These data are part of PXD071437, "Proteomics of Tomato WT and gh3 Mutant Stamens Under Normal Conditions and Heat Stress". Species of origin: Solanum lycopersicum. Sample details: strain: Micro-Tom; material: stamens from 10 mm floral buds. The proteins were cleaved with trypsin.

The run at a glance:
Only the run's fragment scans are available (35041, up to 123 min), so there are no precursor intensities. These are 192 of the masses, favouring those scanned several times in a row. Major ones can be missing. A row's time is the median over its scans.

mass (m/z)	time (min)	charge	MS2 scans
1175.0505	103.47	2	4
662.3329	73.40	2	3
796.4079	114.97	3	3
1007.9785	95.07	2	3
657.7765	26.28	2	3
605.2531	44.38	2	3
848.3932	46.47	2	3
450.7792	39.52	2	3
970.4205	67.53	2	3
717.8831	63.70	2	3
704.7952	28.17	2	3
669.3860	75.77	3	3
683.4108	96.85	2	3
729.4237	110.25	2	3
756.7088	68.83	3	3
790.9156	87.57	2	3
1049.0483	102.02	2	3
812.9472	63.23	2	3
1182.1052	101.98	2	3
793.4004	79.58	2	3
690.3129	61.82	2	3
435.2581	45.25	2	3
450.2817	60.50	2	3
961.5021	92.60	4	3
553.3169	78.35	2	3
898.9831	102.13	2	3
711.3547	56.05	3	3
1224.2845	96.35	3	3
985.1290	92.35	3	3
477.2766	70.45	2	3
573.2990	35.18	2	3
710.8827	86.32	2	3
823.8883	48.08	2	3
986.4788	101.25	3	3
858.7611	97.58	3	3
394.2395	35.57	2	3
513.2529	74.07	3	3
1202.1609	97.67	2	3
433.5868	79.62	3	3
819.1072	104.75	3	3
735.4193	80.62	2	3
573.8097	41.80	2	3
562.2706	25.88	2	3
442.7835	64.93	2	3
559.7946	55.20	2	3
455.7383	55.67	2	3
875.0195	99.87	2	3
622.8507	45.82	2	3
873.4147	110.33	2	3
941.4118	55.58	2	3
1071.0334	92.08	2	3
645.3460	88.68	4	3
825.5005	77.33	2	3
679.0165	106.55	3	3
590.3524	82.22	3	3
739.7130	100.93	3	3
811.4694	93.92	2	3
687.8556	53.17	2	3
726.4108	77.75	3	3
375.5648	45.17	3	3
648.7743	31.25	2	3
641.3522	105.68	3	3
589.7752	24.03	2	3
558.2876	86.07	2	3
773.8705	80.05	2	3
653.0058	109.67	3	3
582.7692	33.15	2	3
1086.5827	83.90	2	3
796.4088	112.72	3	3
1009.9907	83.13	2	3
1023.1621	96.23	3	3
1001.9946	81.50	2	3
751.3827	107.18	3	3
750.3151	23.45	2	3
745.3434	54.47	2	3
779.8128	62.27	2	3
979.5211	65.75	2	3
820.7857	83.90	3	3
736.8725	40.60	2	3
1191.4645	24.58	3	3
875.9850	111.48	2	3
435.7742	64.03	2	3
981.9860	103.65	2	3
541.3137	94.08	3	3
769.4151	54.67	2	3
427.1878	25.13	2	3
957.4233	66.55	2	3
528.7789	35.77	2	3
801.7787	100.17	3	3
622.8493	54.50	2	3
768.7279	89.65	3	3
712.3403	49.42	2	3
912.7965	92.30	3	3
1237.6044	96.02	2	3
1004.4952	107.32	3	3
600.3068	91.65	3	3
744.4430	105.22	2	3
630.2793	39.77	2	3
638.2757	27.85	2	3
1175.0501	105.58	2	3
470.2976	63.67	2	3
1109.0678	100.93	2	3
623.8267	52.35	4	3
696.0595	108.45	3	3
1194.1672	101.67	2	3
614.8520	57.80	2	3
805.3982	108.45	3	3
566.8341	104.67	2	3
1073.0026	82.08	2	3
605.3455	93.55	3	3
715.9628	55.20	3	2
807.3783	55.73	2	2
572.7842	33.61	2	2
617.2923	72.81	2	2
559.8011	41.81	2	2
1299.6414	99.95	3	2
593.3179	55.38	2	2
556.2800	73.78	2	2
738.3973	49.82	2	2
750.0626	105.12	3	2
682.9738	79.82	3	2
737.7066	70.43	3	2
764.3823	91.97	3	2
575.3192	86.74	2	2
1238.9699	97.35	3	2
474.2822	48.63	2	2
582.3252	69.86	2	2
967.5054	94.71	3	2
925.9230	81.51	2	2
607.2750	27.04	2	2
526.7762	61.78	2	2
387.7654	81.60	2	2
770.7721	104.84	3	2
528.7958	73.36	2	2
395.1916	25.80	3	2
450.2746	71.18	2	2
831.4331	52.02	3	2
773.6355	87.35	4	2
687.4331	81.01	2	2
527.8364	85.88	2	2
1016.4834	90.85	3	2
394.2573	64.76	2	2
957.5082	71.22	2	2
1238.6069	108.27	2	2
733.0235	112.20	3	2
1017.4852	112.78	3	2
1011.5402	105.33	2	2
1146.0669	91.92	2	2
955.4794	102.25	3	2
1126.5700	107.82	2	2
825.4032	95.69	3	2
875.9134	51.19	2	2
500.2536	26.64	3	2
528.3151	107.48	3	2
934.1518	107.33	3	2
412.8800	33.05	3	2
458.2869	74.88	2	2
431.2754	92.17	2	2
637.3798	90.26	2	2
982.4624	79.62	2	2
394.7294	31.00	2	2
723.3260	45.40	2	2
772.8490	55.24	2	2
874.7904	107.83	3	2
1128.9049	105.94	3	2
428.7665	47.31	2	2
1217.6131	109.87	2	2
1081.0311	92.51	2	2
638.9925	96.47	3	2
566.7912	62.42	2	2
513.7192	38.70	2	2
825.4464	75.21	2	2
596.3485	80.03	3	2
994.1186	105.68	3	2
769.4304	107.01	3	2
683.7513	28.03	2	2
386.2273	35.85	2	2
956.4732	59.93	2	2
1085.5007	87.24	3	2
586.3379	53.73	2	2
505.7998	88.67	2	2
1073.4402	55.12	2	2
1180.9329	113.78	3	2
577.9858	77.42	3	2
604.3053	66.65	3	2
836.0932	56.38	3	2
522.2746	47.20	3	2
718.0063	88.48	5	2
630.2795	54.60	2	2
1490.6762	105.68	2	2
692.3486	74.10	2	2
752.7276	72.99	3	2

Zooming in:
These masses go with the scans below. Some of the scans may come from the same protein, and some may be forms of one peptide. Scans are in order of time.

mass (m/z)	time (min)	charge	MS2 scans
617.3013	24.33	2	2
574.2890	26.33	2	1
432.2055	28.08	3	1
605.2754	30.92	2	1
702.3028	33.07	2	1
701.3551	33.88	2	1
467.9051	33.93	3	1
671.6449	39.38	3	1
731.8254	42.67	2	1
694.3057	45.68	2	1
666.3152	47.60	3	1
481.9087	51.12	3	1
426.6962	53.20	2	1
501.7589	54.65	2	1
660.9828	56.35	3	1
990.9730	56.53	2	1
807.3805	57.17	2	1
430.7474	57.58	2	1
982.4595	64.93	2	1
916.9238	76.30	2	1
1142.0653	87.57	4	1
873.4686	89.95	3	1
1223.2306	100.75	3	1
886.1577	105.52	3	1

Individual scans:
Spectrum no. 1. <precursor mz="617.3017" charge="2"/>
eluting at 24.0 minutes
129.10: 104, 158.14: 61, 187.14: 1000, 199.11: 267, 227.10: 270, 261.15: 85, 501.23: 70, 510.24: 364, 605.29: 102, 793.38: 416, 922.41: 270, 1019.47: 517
Explained peaks: y2+ (261.15), y5+ (605.29), y7+ (793.38), y8+ (922.41), y9+ (1019.47), y9++ (510.24), y1-H2O+ (129.10), y9-H2O++ (501.23), a2+ (187.14), PE-CO internal (199.11), PE internal (227.10)
What it could be:
* TLPESTTNENK (99%)
Source protein: ACB domain-containing protein (LOC101245975, A0A3Q7HT88)

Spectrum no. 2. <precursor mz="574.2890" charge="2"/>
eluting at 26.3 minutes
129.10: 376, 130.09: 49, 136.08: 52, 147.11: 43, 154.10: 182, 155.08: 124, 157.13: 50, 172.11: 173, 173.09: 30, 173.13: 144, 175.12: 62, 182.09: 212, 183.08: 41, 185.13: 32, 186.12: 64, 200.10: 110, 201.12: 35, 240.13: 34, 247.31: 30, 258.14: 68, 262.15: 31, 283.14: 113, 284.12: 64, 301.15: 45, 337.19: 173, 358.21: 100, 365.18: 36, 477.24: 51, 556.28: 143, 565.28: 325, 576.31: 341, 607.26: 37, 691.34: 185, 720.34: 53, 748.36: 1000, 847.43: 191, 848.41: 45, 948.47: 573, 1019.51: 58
Explained peaks: y1+ (175.12), y2+ (262.15), y4+ (477.24), y5+ (576.31), y6+ (691.34), y7+ (748.36), y8+ (847.43), y9+ (948.47), y10+ (1019.51), b2+ (200.10), b3+ (301.15), b2-H2O+ (182.09), b2-NH3+ (183.08), b3-H2O+ (283.14), b3-NH3+ (284.12), a2+ (172.11), precursor-H2O++ (565.28), AT-H2O internal (155.08), AT internal (173.09), TV-CO internal (173.13), TV internal (201.12), TVG-H2O internal (240.13), TVG internal (258.14)
What it could be:
* QATVGDVNTSR (99%)
Source protein: ACB domain-containing protein (LOC101245975, A0A3Q7HT88)

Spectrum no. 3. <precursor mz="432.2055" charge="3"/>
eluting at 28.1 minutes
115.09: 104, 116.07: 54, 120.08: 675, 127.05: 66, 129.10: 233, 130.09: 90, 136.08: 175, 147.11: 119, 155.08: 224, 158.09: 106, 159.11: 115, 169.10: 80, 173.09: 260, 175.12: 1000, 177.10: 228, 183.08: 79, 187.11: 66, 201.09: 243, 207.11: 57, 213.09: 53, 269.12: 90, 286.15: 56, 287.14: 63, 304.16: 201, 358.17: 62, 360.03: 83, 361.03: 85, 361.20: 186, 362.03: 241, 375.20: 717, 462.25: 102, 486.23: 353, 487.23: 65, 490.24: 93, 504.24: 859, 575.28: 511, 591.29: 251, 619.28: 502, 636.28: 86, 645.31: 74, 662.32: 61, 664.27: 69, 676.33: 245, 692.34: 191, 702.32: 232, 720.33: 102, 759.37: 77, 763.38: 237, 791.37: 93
Explained peaks: y1+ (175.12), y2+ (304.16), y3+ (375.20), y4+ (504.24), y5+ (575.28), y6+ (676.33), b3+ (361.20), b4+ (490.24), b5+ (619.28), b6+ (720.33), b7+ (791.37), y1-NH3+ (158.09), y2-H2O+ (286.15), y2-NH3+ (287.14), y3-NH3+ (358.17), y4-H2O+ (486.23), b6-H2O+ (702.32), b9-H2O++ (487.23), a2+ (177.10), a4+ (462.25), a5+ (591.29), a6+ (692.34), a7+ (763.38), TA-H2O internal (155.08), TA internal (173.09), AE-H2O internal (183.08), AE internal (201.09), Imm-F (120.08)
What it could be:
* GFREETAEAER (99%)
Source protein: RNA-binding protein 8A (RBM8, K4C7H6)

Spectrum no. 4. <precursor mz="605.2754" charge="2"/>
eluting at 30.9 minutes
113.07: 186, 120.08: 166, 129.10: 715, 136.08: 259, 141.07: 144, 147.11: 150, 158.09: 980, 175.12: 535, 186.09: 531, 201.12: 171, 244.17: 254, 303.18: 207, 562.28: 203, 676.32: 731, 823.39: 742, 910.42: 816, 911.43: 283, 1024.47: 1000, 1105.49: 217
Explained peaks: y1+ (175.12), y2+ (303.18), y4+ (562.28), y5+ (676.32), y6+ (823.39), y7+ (910.42), y8+ (1024.47), b2+ (186.09), a2+ (158.09), Imm-F (120.08)
What it could be:
* NANSFNC[+57.0215]VQR (99%)
Source protein: Glutathione S-transferase 3, mitochondrial (A0A3Q7FSR6)

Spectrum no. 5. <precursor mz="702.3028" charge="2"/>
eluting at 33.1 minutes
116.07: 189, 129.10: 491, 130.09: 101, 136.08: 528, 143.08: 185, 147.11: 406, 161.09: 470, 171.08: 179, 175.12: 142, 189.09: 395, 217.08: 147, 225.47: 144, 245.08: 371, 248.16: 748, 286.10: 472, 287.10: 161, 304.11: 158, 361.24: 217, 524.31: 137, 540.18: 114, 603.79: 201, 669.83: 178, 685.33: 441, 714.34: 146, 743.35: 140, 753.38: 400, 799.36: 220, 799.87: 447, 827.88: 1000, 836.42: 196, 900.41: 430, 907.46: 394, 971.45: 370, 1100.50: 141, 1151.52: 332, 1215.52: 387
Explained peaks: y1+ (147.11), y2+ (248.16), y3+ (361.24), y4+ (524.31), y6+ (753.38), y7+ (900.41), y8+ (971.45), y9+ (1100.50), y10+ (1215.52), b2+ (189.09), b3+ (304.11), y1-H2O+ (129.10), y1-NH3+ (130.09), y7-CH4SO+ (836.42), y8-CH4SO+ (907.46), y10-CH4SO+ (1151.52), b2-H2O+ (171.08), b3-H2O+ (286.10), a2+ (161.09), TD internal (217.08), DE internal (245.08), M[+15.9949]NDY internal (540.18), Imm-Y (136.08)
What it could be:
* STDEAM[+15.9949]NDYITK (99%)
Source protein: ACB domain-containing protein (LOC101245975, A0A3Q7HT88)

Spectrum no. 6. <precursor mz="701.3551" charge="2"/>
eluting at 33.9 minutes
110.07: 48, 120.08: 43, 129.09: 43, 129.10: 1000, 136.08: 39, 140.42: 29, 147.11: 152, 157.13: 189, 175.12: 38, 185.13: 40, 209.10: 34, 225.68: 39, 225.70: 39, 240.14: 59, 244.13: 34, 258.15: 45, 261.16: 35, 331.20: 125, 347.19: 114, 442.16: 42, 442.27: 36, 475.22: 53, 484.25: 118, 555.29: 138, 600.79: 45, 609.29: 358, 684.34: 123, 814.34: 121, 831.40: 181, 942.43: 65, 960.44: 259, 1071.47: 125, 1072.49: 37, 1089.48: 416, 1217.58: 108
Explained peaks: y1+ (147.11), y3+ (347.19), y4+ (484.25), y5+ (555.29), y6+ (684.34), y7+ (831.40), y8+ (960.44), y9+ (1089.48), y10+ (1217.58), y10++ (609.29), b2+ (185.13), b4+ (442.27), y1-H2O+ (129.10), y2-H2O+ (258.15), y8-H2O+ (942.43), y9-H2O+ (1071.47), y10-NH3++ (600.79), a2+ (157.13), AH internal (209.10), Imm-H (110.07), Imm-F (120.08)
What it could be:
* ALKEEFEAHAEK (99%)
Source protein: ACB domain-containing protein (LOC101245975, A0A3Q7HT88)

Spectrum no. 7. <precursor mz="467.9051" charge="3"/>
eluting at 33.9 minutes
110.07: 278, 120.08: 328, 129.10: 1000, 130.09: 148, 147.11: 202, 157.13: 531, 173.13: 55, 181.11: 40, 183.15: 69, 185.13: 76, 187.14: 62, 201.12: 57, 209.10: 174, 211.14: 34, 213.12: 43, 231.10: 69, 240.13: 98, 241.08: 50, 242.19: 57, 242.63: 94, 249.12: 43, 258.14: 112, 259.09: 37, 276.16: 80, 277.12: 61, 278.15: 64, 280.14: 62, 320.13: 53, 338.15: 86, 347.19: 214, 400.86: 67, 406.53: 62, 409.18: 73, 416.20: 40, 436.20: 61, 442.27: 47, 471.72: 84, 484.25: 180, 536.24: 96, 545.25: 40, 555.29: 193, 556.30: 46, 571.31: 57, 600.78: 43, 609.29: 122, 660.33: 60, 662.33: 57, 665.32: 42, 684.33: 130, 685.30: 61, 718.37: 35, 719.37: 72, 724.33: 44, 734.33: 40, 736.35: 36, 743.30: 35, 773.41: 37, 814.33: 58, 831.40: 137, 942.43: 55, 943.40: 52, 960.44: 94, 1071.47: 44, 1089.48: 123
Same neutral mass as scan 6, at another charge and at about the same time. The peaks in common include scan 6's y3+, y4+, y5+, y6+, y7+, y8+, y9+ and y10++.
Explained peaks: y1+ (147.11), y2+ (276.16), y3+ (347.19), y4+ (484.25), y4++ (242.63), y5+ (555.29), y5++ (278.15), y6+ (684.33), y7+ (831.40), y7++ (416.20), y8+ (960.44), y9+ (1089.48), y9++ (545.25), y10++ (609.29), y10+++ (406.53), b2+ (185.13), b4+ (442.27), b5+ (571.31), b6+ (718.37), y1-H2O+ (129.10), y1-NH3+ (130.09), y2-H2O+ (258.14), y8-H2O+ (942.43), y8-H2O++ (471.72), y9-H2O+ (1071.47), y9-H2O++ (536.24), y10-NH3++ (600.78), b4-NH3++ (213.12), a2+ (157.13), AH-CO internal (181.11), AH internal (209.10), LK internal (242.19), EF-CO internal (249.12), EF internal (277.12), AHA internal (280.14), EAH-H2O internal (320.13), EAH internal (338.15), EAHA internal (409.18), Imm-H (110.07), Imm-F (120.08)
What it could be:
* ALKEEFEAHAEK (99%)
Source protein: ACB domain-containing protein (LOC101245975, A0A3Q7HT88)

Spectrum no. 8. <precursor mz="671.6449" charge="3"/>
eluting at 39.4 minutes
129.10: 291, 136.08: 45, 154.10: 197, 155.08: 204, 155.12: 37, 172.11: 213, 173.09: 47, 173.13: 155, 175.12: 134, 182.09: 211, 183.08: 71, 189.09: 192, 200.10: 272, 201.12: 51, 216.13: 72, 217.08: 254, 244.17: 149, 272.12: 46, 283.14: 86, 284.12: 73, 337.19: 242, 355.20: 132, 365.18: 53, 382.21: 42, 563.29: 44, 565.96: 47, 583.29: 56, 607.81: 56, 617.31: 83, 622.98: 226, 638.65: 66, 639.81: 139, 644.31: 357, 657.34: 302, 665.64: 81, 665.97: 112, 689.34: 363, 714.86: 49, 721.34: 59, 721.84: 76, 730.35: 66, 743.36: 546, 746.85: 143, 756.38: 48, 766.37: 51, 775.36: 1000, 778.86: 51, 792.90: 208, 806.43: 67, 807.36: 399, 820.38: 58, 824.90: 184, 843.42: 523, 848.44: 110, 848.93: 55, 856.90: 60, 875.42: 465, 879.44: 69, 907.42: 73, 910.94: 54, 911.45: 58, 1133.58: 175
Explained peaks: y1+ (175.12), y12++ (721.34), y13++ (778.86), y14++ (807.36), y15++ (856.90), y16++ (907.42), b2+ (200.10), y7-CH4SO+ (820.38), y12-CH4SO++ (689.34), y13-CH4SO++ (746.85), y14-CH4SO++ (775.36), y15-CH4SO++ (824.90), y16-CH4SO++ (875.42), b2-H2O+ (182.09), b2-NH3+ (183.08), b3-H2O+ (283.14), b3-NH3+ (284.12), b4-H2O+ (382.21), a2+ (172.11), precursor-H2O+++ (665.64), precursor-NH3+++ (665.97), y12++ iso1 (721.84)
What it could be:
* QATVGDVNTSRPGM[+15.9949]FNM[+15.9949]R (90%)
Source protein: ACB domain-containing protein (LOC101245975, A0A3Q7HT88)

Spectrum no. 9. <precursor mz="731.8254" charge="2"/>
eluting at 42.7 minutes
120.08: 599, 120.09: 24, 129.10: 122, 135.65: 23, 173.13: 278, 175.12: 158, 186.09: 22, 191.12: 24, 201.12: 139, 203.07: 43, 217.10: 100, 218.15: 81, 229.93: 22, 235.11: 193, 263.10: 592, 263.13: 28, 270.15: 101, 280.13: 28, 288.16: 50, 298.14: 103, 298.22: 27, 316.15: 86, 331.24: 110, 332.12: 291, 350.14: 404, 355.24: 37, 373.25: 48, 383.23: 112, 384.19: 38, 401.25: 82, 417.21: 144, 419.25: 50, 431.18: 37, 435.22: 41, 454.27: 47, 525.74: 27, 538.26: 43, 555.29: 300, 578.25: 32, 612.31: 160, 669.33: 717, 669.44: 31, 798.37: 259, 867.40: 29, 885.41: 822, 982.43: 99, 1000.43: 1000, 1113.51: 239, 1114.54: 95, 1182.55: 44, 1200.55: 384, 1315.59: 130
Explained peaks: y1+ (175.12), y5+ (555.29), y6+ (612.31), y7+ (669.33), y8+ (798.37), y9+ (885.41), y10+ (1000.43), y11+ (1113.51), y12+ (1200.55), b2+ (263.10), b3+ (350.14), b5+ (578.25), y3-NH3+ (384.19), y5-NH3+ (538.26), y9-H2O+ (867.40), y12-H2O+ (1182.55), b3-H2O+ (332.12), a2+ (235.11), SL-CO internal (173.13), SL internal (201.12), DS internal (203.07), Imm-F (120.08)
What it could be:
* FDSLDSEGGPGPER (99%)
Source protein: RNA-binding protein 8A (RBM8, K4C7H6)

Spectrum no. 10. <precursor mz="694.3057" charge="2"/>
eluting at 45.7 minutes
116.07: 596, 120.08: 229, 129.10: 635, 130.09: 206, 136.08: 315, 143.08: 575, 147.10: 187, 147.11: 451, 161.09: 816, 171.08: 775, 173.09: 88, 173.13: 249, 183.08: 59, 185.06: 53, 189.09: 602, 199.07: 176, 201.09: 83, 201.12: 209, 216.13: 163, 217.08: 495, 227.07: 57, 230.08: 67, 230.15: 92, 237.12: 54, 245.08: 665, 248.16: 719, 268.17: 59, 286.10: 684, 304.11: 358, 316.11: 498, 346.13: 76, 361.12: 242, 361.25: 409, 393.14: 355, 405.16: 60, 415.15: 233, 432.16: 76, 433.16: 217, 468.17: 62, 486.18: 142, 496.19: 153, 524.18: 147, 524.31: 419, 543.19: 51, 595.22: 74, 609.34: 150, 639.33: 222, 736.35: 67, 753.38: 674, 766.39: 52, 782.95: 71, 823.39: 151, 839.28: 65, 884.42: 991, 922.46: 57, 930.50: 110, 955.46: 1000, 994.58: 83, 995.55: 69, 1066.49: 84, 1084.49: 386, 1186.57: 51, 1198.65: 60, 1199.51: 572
Relative to scan 5, the neutral mass is about 15.99 Da lighter. Shared peaks include scan 5's b2+, b3+, y1+, y2+, y3+, y4+ and y6+. Moved by the same mass: scan 5's y7+ to 884.42, y8+ to 955.46, y9+ to 1084.49, y10+ to 1199.51.
Explained peaks: y1+ (147.11), y2+ (248.16), y3+ (361.25), y4+ (524.31), y5+ (639.33), y6+ (753.38), y7+ (884.42), y8+ (955.46), y9+ (1084.49), y10+ (1199.51), b2+ (189.09), b3+ (304.11), b4+ (433.16), y1-H2O+ (129.10), y1-NH3+ (130.09), y2-H2O+ (230.15), y6-NH3+ (736.35), y9-H2O+ (1066.49), b2-H2O+ (171.08), b3-H2O+ (286.10), b4-H2O+ (415.15), b5-H2O+ (486.18), a2+ (161.09), a4+ (405.16), EA-CO internal (173.09), EA-H2O internal (183.08), TD-H2O internal (199.07), EA internal (201.09), TD internal (217.08), DE-H2O internal (227.07), ND internal (230.08), DE internal (245.08), DEA internal (316.11), TDE internal (346.13), MND internal (361.12), NDY internal (393.14), AMND internal (432.16), MNDY internal (524.18), Imm-Y (136.08)
What it could be:
* STDEAMNDYITK (99%)
Source protein: ACB domain-containing protein (LOC101245975, A0A3Q7HT88)

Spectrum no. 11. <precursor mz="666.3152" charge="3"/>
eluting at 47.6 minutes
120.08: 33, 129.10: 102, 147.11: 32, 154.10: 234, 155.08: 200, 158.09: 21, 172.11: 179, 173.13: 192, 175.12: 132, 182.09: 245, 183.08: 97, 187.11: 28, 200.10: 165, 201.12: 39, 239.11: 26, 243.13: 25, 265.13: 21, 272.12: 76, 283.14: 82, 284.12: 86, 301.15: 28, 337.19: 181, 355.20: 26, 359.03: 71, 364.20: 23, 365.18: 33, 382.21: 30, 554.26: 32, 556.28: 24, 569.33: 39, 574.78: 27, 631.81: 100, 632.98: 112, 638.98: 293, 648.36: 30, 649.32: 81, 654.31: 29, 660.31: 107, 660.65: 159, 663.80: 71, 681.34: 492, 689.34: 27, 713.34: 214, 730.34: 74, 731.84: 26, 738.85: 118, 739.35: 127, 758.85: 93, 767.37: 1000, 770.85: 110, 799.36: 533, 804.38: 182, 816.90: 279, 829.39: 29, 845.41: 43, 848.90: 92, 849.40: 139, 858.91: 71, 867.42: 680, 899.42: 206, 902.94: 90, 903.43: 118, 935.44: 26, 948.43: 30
Relative to scan 8, the neutral mass is about 15.99 Da lighter. The peaks in common include that scan's b2+ and y1+. Shifted by that mass, divided by the ion's charge: scan 8's y12++ to 713.34, y13++ to 770.85, y14++ to 799.36, y15++ to 848.90, y16++ to 899.42.
Explained peaks: y1+ (175.12), y11++ (663.80), y12++ (713.34), y13++ (770.85), y14++ (799.36), y15++ (848.90), y16++ (899.42), b2+ (200.10), b3+ (301.15), y1-NH3+ (158.09), y7-CH4SO+ (804.38), y11-CH4SO++ (631.81), y12-CH4SO++ (681.34), y13-CH4SO++ (738.85), y15-CH4SO++ (816.90), y16-CH4SO++ (867.42), b2-H2O+ (182.09), b2-NH3+ (183.08), b3-H2O+ (283.14), b3-NH3+ (284.12), b4-H2O+ (382.21), b6-H2O+ (554.26), b7-NH3+ (654.31), b8-H2O+ (767.37), b11-H2O++ (556.28), a2+ (172.11), precursor-H2O+++ (660.31), precursor-NH3+++ (660.65), PG internal (155.08), TV-CO internal (173.13), TV internal (201.12), VGD internal (272.12), Imm-F (120.08), y13-CH4SO++ iso1 (739.35), y15++ iso1 (849.40)
What it could be:
* QATVGDVNTSRPGM[+15.9949]FNMR (65%)
* QATVGDVNTSRPGMFNM[+15.9949]R (25%)
The peaks do not settle the modification site.
Source protein: ACB domain-containing protein (LOC101245975, A0A3Q7HT88)

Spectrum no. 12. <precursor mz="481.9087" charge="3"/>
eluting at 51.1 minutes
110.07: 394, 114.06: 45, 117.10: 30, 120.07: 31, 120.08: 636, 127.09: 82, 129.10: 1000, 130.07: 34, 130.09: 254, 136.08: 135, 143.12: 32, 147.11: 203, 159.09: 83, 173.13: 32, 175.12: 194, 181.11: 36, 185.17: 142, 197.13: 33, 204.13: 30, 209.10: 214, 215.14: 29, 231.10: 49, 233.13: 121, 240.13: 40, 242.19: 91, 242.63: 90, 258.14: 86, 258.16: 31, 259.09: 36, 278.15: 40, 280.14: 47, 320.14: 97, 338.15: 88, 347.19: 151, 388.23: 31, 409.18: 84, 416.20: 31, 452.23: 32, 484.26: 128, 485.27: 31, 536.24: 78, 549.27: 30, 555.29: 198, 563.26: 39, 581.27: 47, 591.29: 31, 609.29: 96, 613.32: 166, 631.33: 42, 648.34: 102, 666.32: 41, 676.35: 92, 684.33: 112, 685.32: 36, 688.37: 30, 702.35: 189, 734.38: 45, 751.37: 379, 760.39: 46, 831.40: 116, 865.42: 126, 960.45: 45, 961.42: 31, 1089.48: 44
Against scan 6, this peptide measures about 42.01 Da heavier. The peaks in common include scan 6's y3+, y4+, y5+, y6+, y7+, y8+, y9+ and y10++.
Explained peaks: y1+ (147.11), y3+ (347.19), y4+ (484.26), y4++ (242.63), y5+ (555.29), y5++ (278.15), y6+ (684.33), y7+ (831.40), y7++ (416.20), y8+ (960.45), y9+ (1089.48), y10++ (609.29), b1+ (114.06), b5+ (613.32), b6+ (760.39), b9++ (549.27), y1-H2O+ (129.10), y1-NH3+ (130.09), y2-H2O+ (258.14), y6-H2O+ (666.32), y9-H2O++ (536.24), AH-CO internal (181.11), AH internal (209.10), EE-CO internal (231.10), LK internal (242.19), EE internal (259.09), AHA internal (280.14), EAH-H2O internal (320.14), EAH internal (338.15), EAHA internal (409.18), Imm-H (110.07), Imm-F (120.08)
What it could be:
* [+42.0106]-ALKEEFEAHAEK (99%)
Source protein: ACB domain-containing protein (LOC101245975, A0A3Q7HT88)

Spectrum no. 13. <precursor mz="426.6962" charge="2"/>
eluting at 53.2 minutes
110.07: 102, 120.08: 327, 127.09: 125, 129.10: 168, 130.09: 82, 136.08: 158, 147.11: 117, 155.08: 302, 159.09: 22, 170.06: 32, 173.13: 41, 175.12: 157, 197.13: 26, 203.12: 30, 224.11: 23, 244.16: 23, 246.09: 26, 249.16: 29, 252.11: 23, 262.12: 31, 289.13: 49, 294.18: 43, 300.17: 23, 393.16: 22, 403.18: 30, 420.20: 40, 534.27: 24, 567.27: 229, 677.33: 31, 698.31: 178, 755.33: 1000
Explained peaks: y1+ (175.12), y3+ (420.20), y4+ (567.27), y5+ (698.31), y6+ (755.33), b2+ (155.08), y2-NH3+ (289.13), y3-NH3+ (403.18), a2+ (127.09), NM internal (246.09), FN internal (262.12), MFN internal (393.16), Imm-F (120.08)
What it could be:
* PGMFNMR (99%)
Source protein: ACB domain-containing protein (LOC101245975, A0A3Q7HT88)

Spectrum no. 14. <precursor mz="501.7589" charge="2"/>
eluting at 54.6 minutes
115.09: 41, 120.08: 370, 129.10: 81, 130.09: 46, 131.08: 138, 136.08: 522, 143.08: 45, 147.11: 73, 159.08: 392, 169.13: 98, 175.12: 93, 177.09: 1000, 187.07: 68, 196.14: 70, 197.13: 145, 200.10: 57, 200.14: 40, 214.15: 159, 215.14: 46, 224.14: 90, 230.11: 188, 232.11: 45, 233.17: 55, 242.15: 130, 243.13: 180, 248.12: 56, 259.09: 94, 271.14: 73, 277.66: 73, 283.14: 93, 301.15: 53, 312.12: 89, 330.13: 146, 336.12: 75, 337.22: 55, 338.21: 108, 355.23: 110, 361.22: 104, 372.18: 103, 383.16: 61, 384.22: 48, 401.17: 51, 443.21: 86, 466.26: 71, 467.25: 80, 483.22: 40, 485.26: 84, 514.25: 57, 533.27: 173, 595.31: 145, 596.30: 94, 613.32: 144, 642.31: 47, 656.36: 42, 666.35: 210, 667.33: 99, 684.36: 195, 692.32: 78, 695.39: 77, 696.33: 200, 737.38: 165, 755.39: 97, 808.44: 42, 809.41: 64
Explained peaks: y2+ (177.09), y3+ (248.12), b2+ (242.15), b3+ (355.23), b5+ (613.32), b6+ (684.36), b7+ (755.39), y2-H2O+ (159.08), y3-H2O+ (230.11), y4-H2O+ (301.15), b2-H2O+ (224.14), b3-H2O+ (337.22), b3-NH3+ (338.21), b4-H2O+ (466.26), b4-NH3+ (467.25), b5-H2O+ (595.31), b6-H2O+ (666.35), b6-NH3+ (667.33), b7-H2O+ (737.38), b8-NH3+ (809.41), a2+ (214.15), a6+ (656.36), AA-CO internal (115.09), AA internal (143.08), LE-CO internal (215.14), LE internal (243.13), EE internal (259.09), EEA-H2O internal (312.12), EEA internal (330.13), LEE internal (372.18), EEAA internal (401.17), LEEA internal (443.21), LLEE internal (485.26)
What it could be:
* QLLEEAAASA (99%)
Source protein: ACB domain-containing protein (LOC101245975, A0A3Q7HT88)

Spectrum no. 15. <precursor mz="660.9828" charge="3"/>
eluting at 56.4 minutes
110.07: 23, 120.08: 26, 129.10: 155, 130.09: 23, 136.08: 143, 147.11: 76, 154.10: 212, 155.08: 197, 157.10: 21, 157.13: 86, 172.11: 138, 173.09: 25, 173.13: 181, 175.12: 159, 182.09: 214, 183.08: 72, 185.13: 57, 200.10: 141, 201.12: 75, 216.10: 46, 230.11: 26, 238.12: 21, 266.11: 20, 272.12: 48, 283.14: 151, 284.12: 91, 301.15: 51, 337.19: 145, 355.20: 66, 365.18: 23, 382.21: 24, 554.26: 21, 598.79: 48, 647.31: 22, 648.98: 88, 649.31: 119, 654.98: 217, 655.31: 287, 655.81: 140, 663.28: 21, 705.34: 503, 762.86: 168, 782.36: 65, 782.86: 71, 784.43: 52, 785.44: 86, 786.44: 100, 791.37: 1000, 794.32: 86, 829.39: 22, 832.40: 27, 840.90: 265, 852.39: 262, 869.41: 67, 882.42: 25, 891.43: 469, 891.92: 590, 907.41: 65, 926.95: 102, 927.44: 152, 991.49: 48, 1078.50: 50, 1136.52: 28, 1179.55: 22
Relative to scan 8, the neutral mass is about 31.99 Da lighter. The peaks in common include that scan's b2+ and y1+. Moved by the same mass, divided by the ion's charge: scan 8's y12++ to 705.34, y13++ to 762.86, y14++ to 791.37, y15++ to 840.90, y16++ to 891.43.
Explained peaks: y1+ (175.12), y7+ (852.39), y10++ (598.79), y11++ (655.81), y12++ (705.34), y13++ (762.86), y14++ (791.37), y15++ (840.90), y16++ (891.43), y17++ (926.95), b2+ (200.10), b3+ (301.15), y9-NH3+ (1078.50), y14-H2O++ (782.36), y14-NH3++ (782.86), y16-H2O++ (882.42), b2-H2O+ (182.09), b2-NH3+ (183.08), b3-H2O+ (283.14), b3-NH3+ (284.12), b4-H2O+ (382.21), b16-H2O++ (829.39), a2+ (172.11), precursor-H2O+++ (654.98), precursor-NH3+++ (655.31), VG-CO internal (129.10), PG internal (155.08), VG internal (157.10), AT internal (173.09), TV-CO internal (173.13), TV internal (201.12), NT internal (216.10), VGD internal (272.12), Imm-F (120.08), y16++ iso1 (891.92), y17++ iso1 (927.44)
What it could be:
* QATVGDVNTSRPGMFNMR (99%)
Source protein: ACB domain-containing protein (LOC101245975, A0A3Q7HT88)

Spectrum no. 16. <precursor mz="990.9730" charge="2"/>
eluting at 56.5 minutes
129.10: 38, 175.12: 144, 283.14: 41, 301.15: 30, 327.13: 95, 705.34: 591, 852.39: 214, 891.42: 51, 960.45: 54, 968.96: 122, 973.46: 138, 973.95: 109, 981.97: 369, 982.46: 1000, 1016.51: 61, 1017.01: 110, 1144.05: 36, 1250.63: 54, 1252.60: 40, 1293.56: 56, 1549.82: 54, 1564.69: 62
Same neutral mass as scan 15, in a different charge state and at about the same time. Recurring here: that scan's b3+, y1+, y7+, y12++ and y16++.
Explained peaks: y1+ (175.12), y7+ (852.39), y12++ (705.34), y16++ (891.42), b3+ (301.15), b10+ (973.46), y11-NH3+ (1293.56), y14-NH3+ (1564.69), b3-H2O+ (283.14), precursor-H2O++ (981.97), precursor-NH3++ (982.46)
What it could be:
* QATVGDVNTSRPGMFNMR (90%)
Source protein: ACB domain-containing protein (LOC101245975, A0A3Q7HT88)

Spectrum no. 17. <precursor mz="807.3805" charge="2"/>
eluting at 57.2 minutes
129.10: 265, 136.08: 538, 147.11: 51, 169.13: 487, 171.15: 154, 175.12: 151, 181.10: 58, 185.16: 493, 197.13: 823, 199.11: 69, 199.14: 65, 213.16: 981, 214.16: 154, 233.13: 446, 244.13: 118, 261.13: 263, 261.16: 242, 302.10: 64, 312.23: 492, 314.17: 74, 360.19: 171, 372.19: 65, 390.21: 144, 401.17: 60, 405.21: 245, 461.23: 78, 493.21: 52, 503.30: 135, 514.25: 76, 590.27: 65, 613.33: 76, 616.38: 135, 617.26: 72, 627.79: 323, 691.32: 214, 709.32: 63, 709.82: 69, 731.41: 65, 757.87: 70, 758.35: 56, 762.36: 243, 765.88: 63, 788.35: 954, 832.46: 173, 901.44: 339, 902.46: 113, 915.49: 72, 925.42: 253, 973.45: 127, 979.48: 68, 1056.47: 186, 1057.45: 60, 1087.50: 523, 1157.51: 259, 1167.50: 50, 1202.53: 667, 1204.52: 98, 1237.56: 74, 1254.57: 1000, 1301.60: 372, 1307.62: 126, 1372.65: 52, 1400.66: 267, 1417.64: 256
Explained peaks: y1+ (147.11), y2+ (261.16), y4+ (461.23), y5+ (590.27), y6+ (691.32), y7+ (762.36), y8+ (925.42), y9+ (1056.47), y10+ (1157.51), y11+ (1254.57), y11++ (627.79), y12+ (1417.64), y12++ (709.32), b2+ (197.13), b3+ (360.19), y1-H2O+ (129.10), y2-NH3+ (244.13), y3-H2O+ (372.19), a2+ (169.13), YPTM internal (493.21), Imm-Y (136.08), y12++ iso1 (709.82)
What it could be:
* VPYPTMYATEAENK (99%)
Source protein: Glutathione S-transferase 3, mitochondrial (A0A3Q7FSR6)
Another precursor seems to contribute: IVVVDGELPNGDTER (2+), giving y1+ (175.12), b2+ (213.16), b3+ (312.23), y3+ (405.21), y7+ (788.35), y8+ (901.44), y10+ (1087.50), y11+ (1202.53), y12+ (1301.60), y13+ (1400.66)

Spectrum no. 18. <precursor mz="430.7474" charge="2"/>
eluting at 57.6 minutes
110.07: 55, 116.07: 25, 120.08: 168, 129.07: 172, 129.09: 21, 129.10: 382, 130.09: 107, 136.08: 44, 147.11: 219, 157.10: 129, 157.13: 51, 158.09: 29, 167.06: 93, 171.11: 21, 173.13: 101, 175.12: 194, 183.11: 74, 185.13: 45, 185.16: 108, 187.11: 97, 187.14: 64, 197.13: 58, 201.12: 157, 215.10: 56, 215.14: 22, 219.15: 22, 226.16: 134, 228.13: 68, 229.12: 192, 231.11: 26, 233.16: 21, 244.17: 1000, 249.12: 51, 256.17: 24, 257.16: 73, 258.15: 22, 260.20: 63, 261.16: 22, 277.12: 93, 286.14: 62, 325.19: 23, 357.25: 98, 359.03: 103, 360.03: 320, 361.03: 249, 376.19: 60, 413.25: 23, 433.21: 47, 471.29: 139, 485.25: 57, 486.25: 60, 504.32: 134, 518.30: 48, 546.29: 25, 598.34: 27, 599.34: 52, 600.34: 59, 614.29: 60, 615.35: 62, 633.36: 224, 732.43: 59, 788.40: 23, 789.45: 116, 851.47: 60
Explained peaks: y1+ (147.11), y2+ (244.17), y3+ (357.25), y4+ (504.32), y5+ (633.36), y6+ (732.43), y7+ (789.45), b2+ (129.07), b3+ (228.13), y1-H2O+ (129.10), y1-NH3+ (130.09), y2-H2O+ (226.16), y5-H2O+ (615.35), GVE internal (286.14), VEF internal (376.19), GVEF internal (433.21), Imm-F (120.08)
What it could be:
* AGVEFLPK (99%)
Source protein: Glutathione S-transferase 3, mitochondrial (A0A3Q7FSR6)

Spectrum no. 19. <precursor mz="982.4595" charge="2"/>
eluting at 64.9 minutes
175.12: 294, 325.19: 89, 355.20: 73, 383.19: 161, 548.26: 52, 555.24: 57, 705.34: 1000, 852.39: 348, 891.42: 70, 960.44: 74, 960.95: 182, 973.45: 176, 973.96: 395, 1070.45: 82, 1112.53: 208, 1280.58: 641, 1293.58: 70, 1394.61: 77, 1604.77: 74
Relative to scan 15, the neutral mass is about 17.02 Da lighter. Recurring here: scan 15's y1+, y7+, y12++ and y16++.
Explained peaks: y1+ (175.12), y7+ (852.39), y9++ (548.26), y12++ (705.34), y16++ (891.42), b4+ (383.19), b6+ (555.24), b11+ (1112.53), y11-NH3+ (1293.58), a4+ (355.20), precursor-H2O++ (973.45), precursor-NH3++ (973.96)
What it could be:
* [-17.0265]-QATVGDVNTSRPGMFNMR (90%)
Source protein: ACB domain-containing protein (LOC101245975, A0A3Q7HT88)

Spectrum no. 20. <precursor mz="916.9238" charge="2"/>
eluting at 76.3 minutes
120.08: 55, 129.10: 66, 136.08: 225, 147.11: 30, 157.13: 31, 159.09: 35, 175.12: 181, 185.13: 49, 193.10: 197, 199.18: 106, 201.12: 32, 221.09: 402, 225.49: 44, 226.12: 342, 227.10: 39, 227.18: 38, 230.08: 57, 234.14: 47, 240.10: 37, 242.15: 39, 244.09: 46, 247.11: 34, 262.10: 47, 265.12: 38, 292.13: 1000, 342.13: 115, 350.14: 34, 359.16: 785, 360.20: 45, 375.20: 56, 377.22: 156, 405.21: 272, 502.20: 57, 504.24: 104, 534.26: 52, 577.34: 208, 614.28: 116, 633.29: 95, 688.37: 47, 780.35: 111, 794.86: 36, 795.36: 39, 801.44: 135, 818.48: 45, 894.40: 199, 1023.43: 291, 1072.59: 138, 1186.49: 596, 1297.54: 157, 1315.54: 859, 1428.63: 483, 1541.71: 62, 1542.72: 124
Explained peaks: y1+ (175.12), y3+ (375.20), y4+ (504.24), y5+ (633.29), y6+ (780.35), y7+ (894.40), y8+ (1023.43), y9+ (1186.49), y10+ (1315.54), y11+ (1428.63), y12+ (1541.71), b2+ (221.09), b3+ (292.13), b4+ (405.21), y10-H2O+ (1297.54), a2+ (193.10), a4+ (377.22), AL-CO internal (157.13), AL internal (185.13), LI-CO internal (199.18), LI internal (227.18), EN internal (244.09), Imm-F (120.08), Imm-Y (136.08)
What it could be:
* GYALIEYENFEEAER (99%)
Source protein: RNA-binding protein 8A (RBM8, K4C7H6)

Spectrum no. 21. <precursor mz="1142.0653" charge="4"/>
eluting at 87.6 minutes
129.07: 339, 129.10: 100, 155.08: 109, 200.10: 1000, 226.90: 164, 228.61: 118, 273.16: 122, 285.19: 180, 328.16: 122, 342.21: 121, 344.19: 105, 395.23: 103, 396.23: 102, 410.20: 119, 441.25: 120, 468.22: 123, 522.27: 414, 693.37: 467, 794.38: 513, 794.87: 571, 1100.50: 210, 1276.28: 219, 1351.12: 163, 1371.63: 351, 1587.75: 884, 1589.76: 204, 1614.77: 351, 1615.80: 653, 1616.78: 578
Explained peaks: none made
What it could be: unknown

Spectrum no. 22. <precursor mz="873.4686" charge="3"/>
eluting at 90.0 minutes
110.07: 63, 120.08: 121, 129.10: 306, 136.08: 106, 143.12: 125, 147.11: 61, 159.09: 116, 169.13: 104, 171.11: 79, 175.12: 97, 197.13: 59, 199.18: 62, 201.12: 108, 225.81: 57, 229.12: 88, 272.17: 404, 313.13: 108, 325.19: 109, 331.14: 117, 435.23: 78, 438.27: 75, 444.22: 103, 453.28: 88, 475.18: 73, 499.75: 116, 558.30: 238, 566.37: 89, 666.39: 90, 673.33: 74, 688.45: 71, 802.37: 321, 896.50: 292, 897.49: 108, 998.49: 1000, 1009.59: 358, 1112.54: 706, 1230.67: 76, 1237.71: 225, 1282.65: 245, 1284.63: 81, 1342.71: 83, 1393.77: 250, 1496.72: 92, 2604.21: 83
Explained peaks: y1+ (175.12), y2+ (272.17), y5+ (558.30), y6+ (673.33), y7+ (802.37), y9+ (998.49), y9++ (499.75), y10+ (1112.54), y12+ (1282.65), y14+ (1496.72), b3+ (331.14), b4+ (444.22), b9+ (896.50), b10+ (1009.59), b12+ (1237.71), b14+ (1393.77), b3-H2O+ (313.13), AV-CO internal (143.12), PV-CO internal (169.13), AV internal (171.11), PV internal (197.13), ID-CO internal (201.12), ID internal (229.12), INP internal (325.19), PGAVI internal (438.27), Imm-W (159.09)
What it could be:
* GSWIKPGAVIIDVGINPVEDATNPR (99%)
Source protein: Uncharacterized protein (A0A3Q7EL16)

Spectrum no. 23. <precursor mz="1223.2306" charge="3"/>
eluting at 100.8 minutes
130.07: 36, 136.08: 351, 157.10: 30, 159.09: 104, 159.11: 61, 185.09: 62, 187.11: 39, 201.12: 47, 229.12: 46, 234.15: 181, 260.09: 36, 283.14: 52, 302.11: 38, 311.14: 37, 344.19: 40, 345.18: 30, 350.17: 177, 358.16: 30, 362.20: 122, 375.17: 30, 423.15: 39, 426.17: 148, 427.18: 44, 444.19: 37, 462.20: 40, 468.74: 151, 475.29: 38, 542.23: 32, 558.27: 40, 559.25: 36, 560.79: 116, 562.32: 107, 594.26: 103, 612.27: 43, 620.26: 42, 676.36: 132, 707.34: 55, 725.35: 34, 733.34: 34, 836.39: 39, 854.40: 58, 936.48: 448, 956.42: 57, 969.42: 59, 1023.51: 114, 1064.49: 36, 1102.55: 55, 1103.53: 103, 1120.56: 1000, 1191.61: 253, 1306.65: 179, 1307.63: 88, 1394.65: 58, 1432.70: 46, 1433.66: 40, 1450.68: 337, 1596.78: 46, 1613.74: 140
Explained peaks: y2+ (234.15), y3+ (362.20), y4+ (475.29), y5+ (562.32), y6+ (676.36), y8+ (936.48), y8++ (468.74), y9+ (1023.51), y10+ (1120.56), y10++ (560.79), y11+ (1191.61), y12+ (1306.65), y14+ (1450.68), y15+ (1613.74), b2+ (187.11), b3+ (350.17), b5+ (612.27), b6+ (725.35), b7+ (854.40), b8+ (969.42), y3-H2O+ (344.19), y3-NH3+ (345.18), y10-H2O+ (1102.55), y10-NH3+ (1103.53), y14-H2O+ (1432.70), y14-NH3+ (1433.66), b5-H2O+ (594.26), b6-H2O+ (707.34), b7-H2O+ (836.39), b9-H2O+ (1064.49), a2+ (159.11), PS-CO internal (157.10), PS internal (185.09), SL internal (201.12), DL internal (229.12), GSD internal (260.09), YF-CO internal (283.14), WD internal (302.11), YF internal (311.14), DLE internal (358.16), PYN internal (375.17), YGSD internal (423.15), YFD internal (426.17), SPYN internal (462.20), Imm-Y (136.08), Imm-W (159.09)
What it could be:
* SVYFDLEDLGNTTGQWDLYGSDAPSPYNSLQSK (99%)
Source protein: Photosystem I reaction center subunit VI (LOC101248983, A0A3Q7GXD3)

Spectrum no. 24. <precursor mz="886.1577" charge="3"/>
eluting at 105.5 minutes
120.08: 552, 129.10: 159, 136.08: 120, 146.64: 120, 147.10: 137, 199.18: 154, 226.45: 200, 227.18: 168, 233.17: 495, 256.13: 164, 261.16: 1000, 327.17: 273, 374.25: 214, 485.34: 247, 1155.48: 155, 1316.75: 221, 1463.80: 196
Explained peaks: y4+ (485.34), y13+ (1316.75), y14+ (1463.80), b2+ (261.16), b3+ (374.25), y1-H2O+ (129.10), a2+ (233.17), LI-CO internal (199.18), LI internal (227.18), Imm-F (120.08), Imm-Y (136.08)
What it could be:
* FLILGGGSTLAYFSSTASGDILPIKK (60%)
Source protein: Photosystem I reaction center subunit VI (LOC101248983, A0A3Q7GXD3), if the peptide is right

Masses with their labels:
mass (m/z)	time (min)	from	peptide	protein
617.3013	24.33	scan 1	TLPESTTNENK	ACB domain-containing protein (A0A3Q7HT88)
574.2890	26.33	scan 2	QATVGDVNTSR	ACB domain-containing protein (A0A3Q7HT88)
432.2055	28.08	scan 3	GFREETAEAER	RBM8
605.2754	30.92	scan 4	NANSFNC[+57.0215]VQR	Glutathione S-transferase 3, mitochondrial (A0A3Q7FSR6)
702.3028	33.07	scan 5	STDEAM[+15.9949]NDYITK	ACB domain-containing protein (A0A3Q7HT88)
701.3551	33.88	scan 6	ALKEEFEAHAEK	ACB domain-containing protein (A0A3Q7HT88)
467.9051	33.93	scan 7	ALKEEFEAHAEK	ACB domain-containing protein (A0A3Q7HT88)
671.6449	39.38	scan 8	QATVGDVNTSRPGM[+15.9949]FNM[+15.9949]R	ACB domain-containing protein (A0A3Q7HT88)
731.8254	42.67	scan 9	FDSLDSEGGPGPER	RBM8
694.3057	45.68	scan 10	STDEAMNDYITK	ACB domain-containing protein (A0A3Q7HT88)
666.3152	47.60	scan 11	QATVGDVNTSRPGM[+15.9949]FNMR (site uncertain)	ACB domain-containing protein (A0A3Q7HT88)
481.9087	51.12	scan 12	[+42.0106]-ALKEEFEAHAEK	ACB domain-containing protein (A0A3Q7HT88)
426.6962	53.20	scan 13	PGMFNMR	ACB domain-containing protein (A0A3Q7HT88)
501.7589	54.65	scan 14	QLLEEAAASA	ACB domain-containing protein (A0A3Q7HT88)
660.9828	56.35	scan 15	QATVGDVNTSRPGMFNMR	ACB domain-containing protein (A0A3Q7HT88)
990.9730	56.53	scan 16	QATVGDVNTSRPGMFNMR	ACB domain-containing protein (A0A3Q7HT88)
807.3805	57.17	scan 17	VPYPTMYATEAENK	Glutathione S-transferase 3, mitochondrial (A0A3Q7FSR6)
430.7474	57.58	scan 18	AGVEFLPK	Glutathione S-transferase 3, mitochondrial (A0A3Q7FSR6)
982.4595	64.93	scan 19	[-17.0265]-QATVGDVNTSRPGMFNMR	ACB domain-containing protein (A0A3Q7HT88)
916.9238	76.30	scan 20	GYALIEYENFEEAER	RBM8
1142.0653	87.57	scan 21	unknown	-
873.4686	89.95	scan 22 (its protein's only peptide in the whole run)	GSWIKPGAVIIDVGINPVEDATNPR	Uncharacterized protein (A0A3Q7EL16) (rests on one peptide)
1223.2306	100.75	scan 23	SVYFDLEDLGNTTGQWDLYGSDAPSPYNSLQSK	Photosystem I reaction center subunit VI (A0A3Q7GXD3)
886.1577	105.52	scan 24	FLILGGGSTLAYFSSTASGDILPIKK (uncertain)	Photosystem I reaction center subunit VI (A0A3Q7GXD3), if the peptide is right

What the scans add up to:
- Scans 1, 2, 5, 6, 7, 8, 10, 11, 12, 13, 14, 15, 16 and 19: 7 peptides of ACB domain-containing protein (LOC101245975, A0A3Q7HT88). These scans cover residues 2-13, 16-26, 35-52, 67-78 and 81-90 of its 90 residues.
- Scans 3, 9 and 20: 3 peptides of RNA-binding protein 8A (RBM8, K4C7H6). These scans cover residues 55-65, 73-86 and 133-147 of its 195 residues.
- Scans 4, 17 and 18: 3 peptides of Glutathione S-transferase 3, mitochondrial (A0A3Q7FSR6). These scans cover residues 2-9 and 41-64 of its 672 residues.